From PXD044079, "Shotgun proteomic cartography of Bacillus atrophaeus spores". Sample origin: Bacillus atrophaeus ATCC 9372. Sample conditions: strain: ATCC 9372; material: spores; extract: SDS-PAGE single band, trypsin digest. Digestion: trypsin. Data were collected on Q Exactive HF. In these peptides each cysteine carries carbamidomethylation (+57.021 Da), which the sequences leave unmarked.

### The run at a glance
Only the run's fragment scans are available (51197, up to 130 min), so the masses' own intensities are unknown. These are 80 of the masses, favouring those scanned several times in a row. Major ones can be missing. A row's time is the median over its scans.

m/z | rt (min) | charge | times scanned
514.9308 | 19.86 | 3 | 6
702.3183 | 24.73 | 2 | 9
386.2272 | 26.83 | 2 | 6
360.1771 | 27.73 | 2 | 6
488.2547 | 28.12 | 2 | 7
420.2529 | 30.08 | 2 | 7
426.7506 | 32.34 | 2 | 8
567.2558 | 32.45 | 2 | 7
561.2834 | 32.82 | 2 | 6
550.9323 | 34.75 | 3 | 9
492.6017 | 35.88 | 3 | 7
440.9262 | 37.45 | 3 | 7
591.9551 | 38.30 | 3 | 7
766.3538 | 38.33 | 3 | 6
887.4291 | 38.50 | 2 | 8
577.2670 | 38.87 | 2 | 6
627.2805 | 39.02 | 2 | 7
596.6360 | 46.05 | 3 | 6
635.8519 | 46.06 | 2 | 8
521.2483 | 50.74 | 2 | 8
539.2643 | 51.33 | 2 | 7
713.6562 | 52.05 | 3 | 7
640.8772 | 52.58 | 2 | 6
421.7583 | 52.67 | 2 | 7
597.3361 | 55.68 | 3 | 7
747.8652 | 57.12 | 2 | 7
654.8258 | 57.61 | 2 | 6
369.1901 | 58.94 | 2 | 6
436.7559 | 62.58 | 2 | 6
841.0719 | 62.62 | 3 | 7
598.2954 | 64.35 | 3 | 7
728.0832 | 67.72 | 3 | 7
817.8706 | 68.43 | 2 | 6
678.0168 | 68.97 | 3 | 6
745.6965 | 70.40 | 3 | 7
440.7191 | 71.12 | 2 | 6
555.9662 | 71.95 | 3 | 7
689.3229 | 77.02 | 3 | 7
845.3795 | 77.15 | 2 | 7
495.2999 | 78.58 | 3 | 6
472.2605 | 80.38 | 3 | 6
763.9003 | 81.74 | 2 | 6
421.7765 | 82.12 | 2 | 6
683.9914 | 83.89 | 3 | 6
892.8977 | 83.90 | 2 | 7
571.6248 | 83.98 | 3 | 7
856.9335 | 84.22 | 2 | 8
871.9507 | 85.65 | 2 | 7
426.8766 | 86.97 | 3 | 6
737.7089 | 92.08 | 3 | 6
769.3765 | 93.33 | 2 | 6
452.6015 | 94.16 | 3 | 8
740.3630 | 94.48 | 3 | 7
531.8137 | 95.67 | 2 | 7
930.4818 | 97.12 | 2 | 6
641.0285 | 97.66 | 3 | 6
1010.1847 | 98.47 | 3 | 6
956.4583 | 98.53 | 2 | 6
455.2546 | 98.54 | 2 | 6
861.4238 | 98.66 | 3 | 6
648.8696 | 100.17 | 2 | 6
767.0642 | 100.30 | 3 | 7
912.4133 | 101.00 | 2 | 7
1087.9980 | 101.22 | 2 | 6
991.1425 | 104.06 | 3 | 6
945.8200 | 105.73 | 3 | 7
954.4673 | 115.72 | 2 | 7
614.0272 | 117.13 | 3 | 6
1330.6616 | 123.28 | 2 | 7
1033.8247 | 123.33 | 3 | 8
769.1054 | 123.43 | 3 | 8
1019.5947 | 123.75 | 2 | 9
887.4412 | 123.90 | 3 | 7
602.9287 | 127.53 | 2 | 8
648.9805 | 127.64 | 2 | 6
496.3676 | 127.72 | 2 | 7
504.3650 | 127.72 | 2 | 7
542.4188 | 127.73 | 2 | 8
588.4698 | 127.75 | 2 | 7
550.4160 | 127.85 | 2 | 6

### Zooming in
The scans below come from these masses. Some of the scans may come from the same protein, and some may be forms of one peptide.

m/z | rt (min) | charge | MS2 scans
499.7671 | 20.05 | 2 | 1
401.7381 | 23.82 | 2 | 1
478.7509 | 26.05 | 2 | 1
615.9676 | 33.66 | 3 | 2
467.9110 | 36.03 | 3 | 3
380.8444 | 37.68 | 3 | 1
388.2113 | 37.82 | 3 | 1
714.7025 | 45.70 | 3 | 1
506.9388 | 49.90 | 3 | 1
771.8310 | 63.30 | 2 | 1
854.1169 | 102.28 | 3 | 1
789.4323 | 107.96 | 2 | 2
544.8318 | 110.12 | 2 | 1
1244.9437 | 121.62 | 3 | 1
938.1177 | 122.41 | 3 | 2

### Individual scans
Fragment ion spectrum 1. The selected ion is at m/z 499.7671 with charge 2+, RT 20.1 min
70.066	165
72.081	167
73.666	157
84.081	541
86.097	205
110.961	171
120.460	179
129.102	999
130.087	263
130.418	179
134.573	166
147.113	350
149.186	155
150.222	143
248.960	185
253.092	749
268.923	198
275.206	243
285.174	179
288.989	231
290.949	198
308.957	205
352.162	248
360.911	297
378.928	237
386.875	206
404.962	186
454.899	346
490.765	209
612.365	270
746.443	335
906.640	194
Peak annotations:
* 72.08 = Imm-V
* 84.08 = Imm-K-NH3
* 86.10 = Imm-L/I
* 129.10 = y1-H2O
* 130.09 = y1-NH3
* 147.11 = y1
* 253.09 = b2
* 352.16 = b3
* 490.77 = parent-H2O++
* 746.44 = y7
Candidate peptides: {"DHVTAQSLK": "90%"}
Source protein: Glycosyltransferase (BATR1942_00380, A0ABM5LTE0)

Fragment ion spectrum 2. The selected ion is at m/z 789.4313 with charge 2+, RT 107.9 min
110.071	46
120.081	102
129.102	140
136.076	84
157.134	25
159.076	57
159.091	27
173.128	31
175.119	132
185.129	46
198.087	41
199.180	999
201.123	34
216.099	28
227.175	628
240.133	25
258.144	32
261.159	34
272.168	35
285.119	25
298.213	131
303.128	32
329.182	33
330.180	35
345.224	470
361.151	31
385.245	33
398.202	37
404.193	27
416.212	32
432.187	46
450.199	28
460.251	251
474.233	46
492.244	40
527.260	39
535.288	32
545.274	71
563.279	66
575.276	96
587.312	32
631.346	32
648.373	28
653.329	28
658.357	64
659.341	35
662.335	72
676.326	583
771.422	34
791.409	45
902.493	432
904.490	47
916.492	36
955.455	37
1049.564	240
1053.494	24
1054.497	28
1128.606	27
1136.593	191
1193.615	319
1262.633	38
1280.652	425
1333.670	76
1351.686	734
Peak annotations:
* 120.08 = Imm-F
* 157.13 = IA-CO internal
* 159.08 = AS internal
* 175.12 = y1
* 185.13 = IA internal
* 198.09 = ASG-H2O internal
* 199.18 = a2
* 216.10 = ASG internal
* 227.18 = b2
* 261.16 = FL internal
* 298.21 = b3
* 303.13 = ASGS internal
* 329.18 = IASG internal
* 345.22 = y3
* 385.25 = b4
* 460.25 = y4
* 575.28 = y5
* 658.36 = b7-H2O
* 676.33 = y6
* 902.49 = y8
* 1049.56 = y9
* 1136.59 = y10
* 1193.62 = y11
* 1262.63 = y12-H2O
* 1280.65 = y12
* 1333.67 = y13-H2O
* 1351.69 = y13
Candidate peptides: {"LIASGSFLITDDGIR": "99%"}
Source protein: RNA-binding protein (BATR1942_03150, A0ABM5LUR0)

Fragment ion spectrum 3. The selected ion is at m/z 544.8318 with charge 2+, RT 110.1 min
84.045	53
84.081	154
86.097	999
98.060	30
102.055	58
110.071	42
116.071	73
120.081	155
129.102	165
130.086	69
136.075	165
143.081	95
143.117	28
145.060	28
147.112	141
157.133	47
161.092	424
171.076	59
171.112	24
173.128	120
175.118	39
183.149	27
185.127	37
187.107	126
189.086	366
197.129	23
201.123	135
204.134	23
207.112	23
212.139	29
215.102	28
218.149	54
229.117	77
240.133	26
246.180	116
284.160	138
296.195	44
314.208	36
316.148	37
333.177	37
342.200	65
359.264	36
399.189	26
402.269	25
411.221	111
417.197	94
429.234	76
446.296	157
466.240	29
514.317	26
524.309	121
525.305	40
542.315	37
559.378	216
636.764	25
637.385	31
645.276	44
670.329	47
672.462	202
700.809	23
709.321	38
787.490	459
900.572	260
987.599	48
Peak annotations:
* 84.08 = Imm-K-NH3
* 86.10 = Imm-L/I
* 129.10 = y1-H2O
* 130.09 = y1-NH3
* 147.11 = y1
* 161.09 = a2
* 171.08 = b2-H2O
* 173.13 = SL-CO internal
* 189.09 = b2
* 201.12 = SL internal
* 229.12 = LD internal
* 246.18 = y2
* 284.16 = b3-H2O
* 296.20 = ILS-H2O internal
* 314.21 = ILS internal
* 316.15 = SLD internal
* 342.20 = LDI internal
* 359.26 = y3
* 399.19 = b4-H2O
* 417.20 = b4
* 429.23 = SLDI internal
* 446.30 = y4
* 559.38 = y5
* 672.46 = y6
* 787.49 = y7
* 900.57 = y8
* 987.60 = y9
Candidate peptides: {"TSLDILSIVK": "99%"}
Source protein: Glycosyltransferase (BATR1942_00380, A0ABM5LTE0)

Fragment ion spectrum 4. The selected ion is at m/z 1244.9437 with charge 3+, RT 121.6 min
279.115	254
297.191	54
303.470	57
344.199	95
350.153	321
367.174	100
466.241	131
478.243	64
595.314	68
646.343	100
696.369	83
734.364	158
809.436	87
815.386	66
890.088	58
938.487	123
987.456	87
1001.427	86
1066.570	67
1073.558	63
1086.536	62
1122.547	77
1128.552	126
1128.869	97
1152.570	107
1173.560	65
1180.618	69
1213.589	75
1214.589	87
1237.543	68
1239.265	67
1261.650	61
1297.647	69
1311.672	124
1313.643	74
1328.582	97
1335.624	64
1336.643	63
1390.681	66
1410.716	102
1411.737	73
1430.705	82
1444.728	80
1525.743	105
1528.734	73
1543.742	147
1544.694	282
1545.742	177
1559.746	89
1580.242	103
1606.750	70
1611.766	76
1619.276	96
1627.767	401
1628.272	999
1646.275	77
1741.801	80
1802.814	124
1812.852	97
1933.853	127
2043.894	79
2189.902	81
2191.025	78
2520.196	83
Peak annotations:
* 279.12 = b2
* 297.19 = AKP internal
* 350.15 = b3
* 478.24 = b4
* 595.31 = y5
* 646.34 = b6
* 696.37 = y6
* 809.44 = y7
* 938.49 = y8
* 987.46 = b9
* 1066.57 = y9
* 1086.54 = y19-H2O++
* 1180.62 = y10
* 1311.67 = y11
* 1410.72 = y12
* 1430.71 = y25++
* 1525.74 = y13
* 1543.74 = y27++
* 1619.28 = y29-NH3++
* 1627.77 = y29++
* 1628.27 = y29++ isotope
* 1741.80 = y15
* 1812.85 = y16
Candidate peptides: {"MFAKPAPEDIISELFTEASEDVMNKELTGTVYR via the M+1 peak": "99%"}
Source protein: RNA-binding protein (BATR1942_03150, A0ABM5LUR0)

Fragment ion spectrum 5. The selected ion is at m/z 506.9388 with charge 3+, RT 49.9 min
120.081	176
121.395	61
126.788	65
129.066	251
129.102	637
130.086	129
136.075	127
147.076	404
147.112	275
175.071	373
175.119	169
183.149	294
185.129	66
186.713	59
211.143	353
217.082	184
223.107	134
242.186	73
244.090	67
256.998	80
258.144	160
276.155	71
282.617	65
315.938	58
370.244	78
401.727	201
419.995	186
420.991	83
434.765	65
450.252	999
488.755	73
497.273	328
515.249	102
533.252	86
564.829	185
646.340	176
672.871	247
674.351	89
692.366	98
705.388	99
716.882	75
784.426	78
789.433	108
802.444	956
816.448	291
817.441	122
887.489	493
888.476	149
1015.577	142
Peak annotations:
* 129.10 = y1-H2O
* 130.09 = y1-NH3
* 147.08 = a2
* 147.11 = y1
* 175.07 = b2
* 244.09 = b3-H2O
* 258.14 = y2-H2O
* 276.16 = y2
* 370.24 = LKAG internal
* 515.25 = y4-H2O
* 533.25 = y4
* 564.83 = y10++
* 646.34 = y5
* 672.87 = y12++
* 816.45 = y7
* 887.49 = y8
* 1015.58 = y9
Candidate peptides: {"SSSELKAGLLQEEK": "99%"}
Source protein: YwhD family protein (BATR1942_16725, A0ABN3ZEA0)

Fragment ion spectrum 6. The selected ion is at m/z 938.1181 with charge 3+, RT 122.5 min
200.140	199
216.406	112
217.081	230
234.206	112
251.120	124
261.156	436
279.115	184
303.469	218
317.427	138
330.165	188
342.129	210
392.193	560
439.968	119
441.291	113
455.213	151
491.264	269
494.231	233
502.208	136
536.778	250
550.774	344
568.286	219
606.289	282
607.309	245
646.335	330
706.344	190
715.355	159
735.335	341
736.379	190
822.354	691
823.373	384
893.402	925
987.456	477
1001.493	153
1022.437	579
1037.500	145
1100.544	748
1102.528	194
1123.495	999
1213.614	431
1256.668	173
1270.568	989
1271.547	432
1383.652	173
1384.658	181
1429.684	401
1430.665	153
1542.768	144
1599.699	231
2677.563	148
Peak annotations:
* 200.14 = AK internal
* 217.08 = SE internal
* 251.12 = a2
* 261.16 = y2
* 279.12 = b2
* 330.17 = ISE internal
* 342.13 = PED internal
* 392.19 = y3
* 455.21 = PEDI internal
* 491.26 = y4
* 494.23 = b9++
* 550.77 = b10++
* 606.29 = y5
* 607.31 = b11++
* 646.34 = b6
* 706.34 = b13-H2O++
* 715.36 = b13++
* 735.34 = y6
* 822.35 = y7
* 893.40 = y8
* 987.46 = b9
* 1022.44 = y9
* 1100.54 = b10
* 1123.50 = y10
* 1213.61 = b11
* 1270.57 = y11
* 1383.65 = y12
* 1384.66 = y12 isotope
* 1429.68 = b13
* 1542.77 = b14
* 1599.70 = y14
Candidate peptides: {"MFAKPAPEDIISELFTEASEDVMNK": "99%"}
Source protein: RNA-binding protein (BATR1942_03150, A0ABM5LUR0)

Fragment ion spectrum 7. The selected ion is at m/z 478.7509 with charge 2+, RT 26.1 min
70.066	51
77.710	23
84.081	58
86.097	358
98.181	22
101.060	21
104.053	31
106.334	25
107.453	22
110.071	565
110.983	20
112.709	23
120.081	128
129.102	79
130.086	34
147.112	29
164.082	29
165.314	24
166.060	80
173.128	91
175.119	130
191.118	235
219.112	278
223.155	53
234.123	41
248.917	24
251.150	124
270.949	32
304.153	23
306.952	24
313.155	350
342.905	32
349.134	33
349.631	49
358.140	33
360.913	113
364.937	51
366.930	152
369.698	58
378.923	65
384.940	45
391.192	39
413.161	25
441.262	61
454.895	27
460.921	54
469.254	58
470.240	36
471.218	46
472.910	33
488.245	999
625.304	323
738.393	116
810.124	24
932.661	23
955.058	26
Peak annotations:
* 70.07 = Imm-P
* 86.10 = Imm-L/I
* 110.07 = Imm-H
* 120.08 = Imm-F
* 175.12 = y1
* 191.12 = a2
* 219.11 = b2
* 223.16 = IH-CO internal
* 251.15 = IH internal
* 304.15 = y5-H2O++
* 313.16 = y5++
* 369.70 = y6++
* 391.19 = y3
* 441.26 = a4
* 469.25 = b4
* 470.24 = parent-NH3++
* 471.22 = y4-NH3
* 488.25 = y4
* 625.30 = y5
* 738.39 = y6
Candidate peptides: {"AFIHPSER": "99%"}
Source protein: RNA-binding protein (BATR1942_03150, A0ABM5LUR0)

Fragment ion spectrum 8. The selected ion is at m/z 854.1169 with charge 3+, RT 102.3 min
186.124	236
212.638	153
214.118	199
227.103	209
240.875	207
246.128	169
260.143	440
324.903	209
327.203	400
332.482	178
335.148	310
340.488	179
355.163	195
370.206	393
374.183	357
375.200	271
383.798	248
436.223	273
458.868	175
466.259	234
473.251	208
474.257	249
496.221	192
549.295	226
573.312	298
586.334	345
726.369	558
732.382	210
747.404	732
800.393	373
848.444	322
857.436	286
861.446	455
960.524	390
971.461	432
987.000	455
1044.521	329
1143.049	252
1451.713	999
Peak annotations:
* 186.12 = NV-CO internal
* 214.12 = NV internal
* 260.14 = b2
* 327.20 = NVL internal
* 374.18 = b3
* 375.20 = FIN internal
* 436.22 = y4
* 473.25 = b4
* 549.30 = y10++
* 586.33 = b5
* 726.37 = y14++
* 747.40 = y7
* 861.45 = y8
* 960.52 = b8
* 987.00 = y18++
* 1451.71 = y14
Candidate peptides: {"MKNVLFINFPAEGHVNPTLGMTK via the M+2 peak": "90%"}
Source protein: Glycosyltransferase (BATR1942_00380, A0ABM5LTE0)

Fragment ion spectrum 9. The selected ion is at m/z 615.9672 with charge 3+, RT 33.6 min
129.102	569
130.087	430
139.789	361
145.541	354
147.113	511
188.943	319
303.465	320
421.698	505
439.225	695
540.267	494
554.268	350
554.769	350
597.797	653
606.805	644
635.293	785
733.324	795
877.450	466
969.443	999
Peak annotations:
* 129.10 = y1-H2O
* 130.09 = y1-NH3
* 147.11 = y1
* 439.23 = y7++
* 635.29 = b11++
* 733.32 = b7
* 877.45 = y7
* 969.44 = b9
Candidate peptides: {"AFADRGDHVHYISTEK": "90%"}
Source protein: Glycosyltransferase (BATR1942_00380, A0ABM5LTE0)

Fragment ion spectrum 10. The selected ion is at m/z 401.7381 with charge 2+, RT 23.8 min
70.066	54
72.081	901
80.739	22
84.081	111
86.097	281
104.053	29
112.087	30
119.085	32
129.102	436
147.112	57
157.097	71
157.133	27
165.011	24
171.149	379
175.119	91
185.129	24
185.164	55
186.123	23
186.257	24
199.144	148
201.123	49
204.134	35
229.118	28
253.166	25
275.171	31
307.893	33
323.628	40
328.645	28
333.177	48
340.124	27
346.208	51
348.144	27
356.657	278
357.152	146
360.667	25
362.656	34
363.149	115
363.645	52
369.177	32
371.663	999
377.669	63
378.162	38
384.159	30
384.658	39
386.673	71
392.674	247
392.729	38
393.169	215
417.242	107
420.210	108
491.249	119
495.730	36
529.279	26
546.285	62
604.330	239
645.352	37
Peak annotations:
* 72.08 = Imm-V
* 84.08 = Imm-K-NH3
* 86.10 = Imm-L/I
* 129.10 = y1-H2O
* 147.11 = y1
* 171.15 = a2
* 199.14 = b2
* 333.18 = y3
* 392.73 = parent-H2O++
* 420.21 = y4
* 491.25 = y5
* 604.33 = y6
Candidate peptides: {"VVIASGEK": "98%"}
Source protein: Glycosyltransferase (BATR1942_00380, A0ABM5LTE0)

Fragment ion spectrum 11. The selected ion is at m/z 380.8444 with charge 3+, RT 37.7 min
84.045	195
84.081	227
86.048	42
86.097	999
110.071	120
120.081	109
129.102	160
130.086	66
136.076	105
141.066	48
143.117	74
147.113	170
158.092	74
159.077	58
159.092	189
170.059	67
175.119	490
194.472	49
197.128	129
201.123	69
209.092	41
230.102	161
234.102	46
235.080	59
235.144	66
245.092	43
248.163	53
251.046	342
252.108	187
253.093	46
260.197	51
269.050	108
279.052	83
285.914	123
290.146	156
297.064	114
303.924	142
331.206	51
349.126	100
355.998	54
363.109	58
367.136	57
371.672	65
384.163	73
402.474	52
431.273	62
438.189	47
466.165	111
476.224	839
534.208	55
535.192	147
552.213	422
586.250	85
Peak annotations:
* 84.05 = Imm-Q-NH3
* 86.10 = Imm-L/I
* 110.07 = Imm-H
* 158.09 = y1-NH3
* 159.09 = Imm-W
* 175.12 = y1
* 230.10 = y3-NH3++
* 235.08 = b2-NH3
* 252.11 = b2
* 253.09 = HD internal
* 290.15 = y2
* 349.13 = b3-H2O
* 367.14 = b3
* 476.22 = y3
* 534.21 = b5-H2O
* 535.19 = b5-NH3
* 552.21 = b5
Candidate peptides: {"NHDQGLWDR": "99%"}
Source protein: YwhD family protein (BATR1942_16725, A0ABN3ZEA0)

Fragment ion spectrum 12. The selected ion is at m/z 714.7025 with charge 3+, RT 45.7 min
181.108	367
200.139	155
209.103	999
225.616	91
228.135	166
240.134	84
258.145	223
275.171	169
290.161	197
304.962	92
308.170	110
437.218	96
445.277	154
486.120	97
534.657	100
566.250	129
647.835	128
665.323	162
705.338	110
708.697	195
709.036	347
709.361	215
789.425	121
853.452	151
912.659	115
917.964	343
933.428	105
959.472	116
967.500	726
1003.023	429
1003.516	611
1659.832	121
Peak annotations:
* 181.11 = a2
* 200.14 = LN-CO internal
* 209.10 = b2
* 228.14 = LN internal
* 258.15 = y2-NH3
* 275.17 = y2
* 290.16 = b3-H2O
* 308.17 = b3
* 437.22 = b4
* 445.28 = y4
* 566.25 = b5
* 665.32 = b6
* 708.70 = parent-H2O+++
* 709.04 = parent-NH3+++
* 853.45 = y14++
* 917.96 = y15++
* 967.50 = y16++
* 1003.02 = y17++
* 1003.52 = y17++ isotope
Candidate peptides: {"HAVEEVLNNDRYKEGIQK": "90%"}
Source protein: Glycosyltransferase (BATR1942_00380, A0ABM5LTE0)

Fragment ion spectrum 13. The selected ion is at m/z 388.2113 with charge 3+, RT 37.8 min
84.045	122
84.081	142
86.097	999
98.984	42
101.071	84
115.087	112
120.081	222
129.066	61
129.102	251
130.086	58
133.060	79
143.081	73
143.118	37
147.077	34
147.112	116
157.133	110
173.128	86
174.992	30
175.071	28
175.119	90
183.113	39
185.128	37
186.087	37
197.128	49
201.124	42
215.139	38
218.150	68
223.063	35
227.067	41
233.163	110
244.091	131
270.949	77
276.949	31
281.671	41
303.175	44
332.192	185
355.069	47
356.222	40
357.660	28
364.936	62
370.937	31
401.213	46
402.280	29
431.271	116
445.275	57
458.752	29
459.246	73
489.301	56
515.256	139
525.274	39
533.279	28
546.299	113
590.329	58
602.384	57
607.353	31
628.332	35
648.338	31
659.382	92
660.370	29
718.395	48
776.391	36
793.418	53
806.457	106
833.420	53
Peak annotations:
* 84.05 = Imm-Q-NH3
* 84.08 = Imm-K-NH3
* 86.10 = Imm-L/I
* 101.07 = Imm-Q
* 120.08 = Imm-F
* 129.10 = y1-H2O
* 130.09 = y1-NH3
* 147.11 = y1
* 201.12 = a2
* 431.27 = y3
* 458.75 = y7-H2O++
* 459.25 = y7-NH3++
* 525.27 = y8++
* 546.30 = y4
* 659.38 = y5
* 806.46 = y6
Candidate peptides: {"IDQFIDQRK": "99%"}
Source protein: Glycosyltransferase (BATR1942_00380, A0ABM5LTE0)

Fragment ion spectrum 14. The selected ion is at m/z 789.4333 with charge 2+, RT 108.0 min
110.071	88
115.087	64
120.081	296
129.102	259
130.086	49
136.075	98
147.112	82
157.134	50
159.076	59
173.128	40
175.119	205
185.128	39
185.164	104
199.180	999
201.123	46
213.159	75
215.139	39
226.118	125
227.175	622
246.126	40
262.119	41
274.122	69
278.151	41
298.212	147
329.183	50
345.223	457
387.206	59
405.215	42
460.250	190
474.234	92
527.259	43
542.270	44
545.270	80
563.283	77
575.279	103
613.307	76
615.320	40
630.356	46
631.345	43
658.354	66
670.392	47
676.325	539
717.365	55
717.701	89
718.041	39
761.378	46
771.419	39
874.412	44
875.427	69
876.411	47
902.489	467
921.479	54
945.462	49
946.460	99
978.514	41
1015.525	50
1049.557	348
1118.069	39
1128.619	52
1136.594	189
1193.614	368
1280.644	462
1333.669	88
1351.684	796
The same precursor as scan 2 and at about the same time. Recurring here: that scan's y5, y6, y8, y9, y10, y11, y12 and y13.
Peak annotations:
* 120.08 = Imm-F
* 157.13 = IA-CO internal
* 159.08 = AS internal
* 175.12 = y1
* 185.13 = IA internal
* 199.18 = a2
* 215.14 = IT internal
* 227.18 = b2
* 298.21 = b3
* 329.18 = IASG internal
* 345.22 = y3
* 405.22 = GSFL internal
* 460.25 = y4
* 575.28 = y5
* 658.35 = b7-H2O
* 676.33 = y6
* 902.49 = y8
* 1049.56 = y9
* 1136.59 = y10
* 1193.61 = y11
* 1280.64 = y12
* 1333.67 = y13-H2O
* 1351.68 = y13
Candidate peptides: {"LIASGSFLITDDGIR": "99%"}
Source protein: RNA-binding protein (BATR1942_03150, A0ABM5LUR0)

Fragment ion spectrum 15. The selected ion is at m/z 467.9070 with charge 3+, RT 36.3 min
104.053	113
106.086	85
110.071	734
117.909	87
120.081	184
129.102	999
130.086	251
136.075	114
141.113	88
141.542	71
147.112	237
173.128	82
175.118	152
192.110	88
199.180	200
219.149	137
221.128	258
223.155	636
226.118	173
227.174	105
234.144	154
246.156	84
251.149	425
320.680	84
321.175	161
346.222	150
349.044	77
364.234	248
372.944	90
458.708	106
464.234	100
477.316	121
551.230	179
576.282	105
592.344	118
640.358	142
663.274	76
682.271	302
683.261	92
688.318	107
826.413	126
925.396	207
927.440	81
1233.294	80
Peak annotations:
* 104.05 = Imm-M
* 110.07 = Imm-H
* 129.10 = y1-H2O
* 130.09 = y1-NH3
* 147.11 = y1
* 199.18 = II-CO internal
* 223.16 = a2
* 227.17 = II internal
* 234.14 = y2
* 251.15 = b2
* 321.18 = y3
* 346.22 = b3-H2O
* 364.23 = b3
* 477.32 = b4
* 551.23 = y5
* 576.28 = y10++
* 592.34 = b5
* 682.27 = y6
* 925.40 = y8
Candidate peptides: {"HIIIDKMDDSSK": "99%"}
Source protein: YwhD family protein (BATR1942_16725, A0ABN3ZEA0)

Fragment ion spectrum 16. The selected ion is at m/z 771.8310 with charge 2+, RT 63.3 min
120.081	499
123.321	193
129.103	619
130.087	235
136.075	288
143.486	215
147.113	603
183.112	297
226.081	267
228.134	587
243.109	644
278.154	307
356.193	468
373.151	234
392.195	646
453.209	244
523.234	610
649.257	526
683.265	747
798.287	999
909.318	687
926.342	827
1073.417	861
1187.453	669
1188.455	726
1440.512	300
Peak annotations:
* 120.08 = Imm-F
* 129.10 = y1-H2O
* 130.09 = y1-NH3
* 147.11 = y1
* 228.13 = b2
* 243.11 = NQ internal
* 278.15 = y2
* 356.19 = b3
* 392.20 = y3
* 453.21 = b4-NH3
* 523.23 = y4
* 649.26 = y10-H2O++
* 683.27 = y5
* 798.29 = y6
* 909.32 = y7-NH3
* 926.34 = y7
* 1073.42 = y8
* 1187.45 = y9
* 1188.46 = y9 isotope
Candidate peptides: {"INQNFQDCMNMK": "99%"}
Source protein: Glycosyltransferase (BATR1942_00380, A0ABM5LTE0)

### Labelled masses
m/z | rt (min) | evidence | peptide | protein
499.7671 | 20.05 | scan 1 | DHVTAQSLK | Glycosyltransferase (A0ABM5LTE0)
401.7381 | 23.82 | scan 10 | VVIASGEK | Glycosyltransferase (A0ABM5LTE0)
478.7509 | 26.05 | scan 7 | AFIHPSER | RNA-binding protein (A0ABM5LUR0)
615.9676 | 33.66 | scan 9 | AFADRGDHVHYISTEK | Glycosyltransferase (A0ABM5LTE0)
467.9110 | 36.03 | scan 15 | HIIIDKMDDSSK | YwhD family protein (A0ABN3ZEA0)
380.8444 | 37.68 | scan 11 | NHDQGLWDR | YwhD family protein (A0ABN3ZEA0)
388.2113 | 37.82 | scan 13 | IDQFIDQRK | Glycosyltransferase (A0ABM5LTE0)
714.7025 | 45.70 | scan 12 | HAVEEVLNNDRYKEGIQK | Glycosyltransferase (A0ABM5LTE0)
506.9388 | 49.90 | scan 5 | SSSELKAGLLQEEK | YwhD family protein (A0ABN3ZEA0)
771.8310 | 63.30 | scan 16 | INQNFQDCMNMK | Glycosyltransferase (A0ABM5LTE0)
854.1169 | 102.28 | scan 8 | MKNVLFINFPAEGHVNPTLGMTK via the M+2 peak | Glycosyltransferase (A0ABM5LTE0)
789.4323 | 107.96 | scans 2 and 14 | LIASGSFLITDDGIR | RNA-binding protein (A0ABM5LUR0)
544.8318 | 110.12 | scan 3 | TSLDILSIVK | Glycosyltransferase (A0ABM5LTE0)
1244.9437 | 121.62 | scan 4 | MFAKPAPEDIISELFTEASEDVMNKELTGTVYR via the M+1 peak | RNA-binding protein (A0ABM5LUR0)
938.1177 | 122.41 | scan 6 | MFAKPAPEDIISELFTEASEDVMNK | RNA-binding protein (A0ABM5LUR0)

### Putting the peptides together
- Scans 1, 3, 8, 9, 10, 12, 13 and 16: 8 peptides of Glycosyltransferase (BATR1942_00380, A0ABM5LTE0). These scans cover residues 1-39, 81-90, 257-264, 342-380 and 386-394 of its 394 residues.
- Scans 2, 4, 6, 7 and 14: 4 peptides of RNA-binding protein (BATR1942_03150, A0ABM5LUR0). These scans cover residues 128-183 of its 282 residues.
- Scans 5, 11 and 15: 3 peptides of YwhD family protein (BATR1942_16725, A0ABN3ZEA0). These scans cover residues 131-142 and 151-173 of its 173 residues.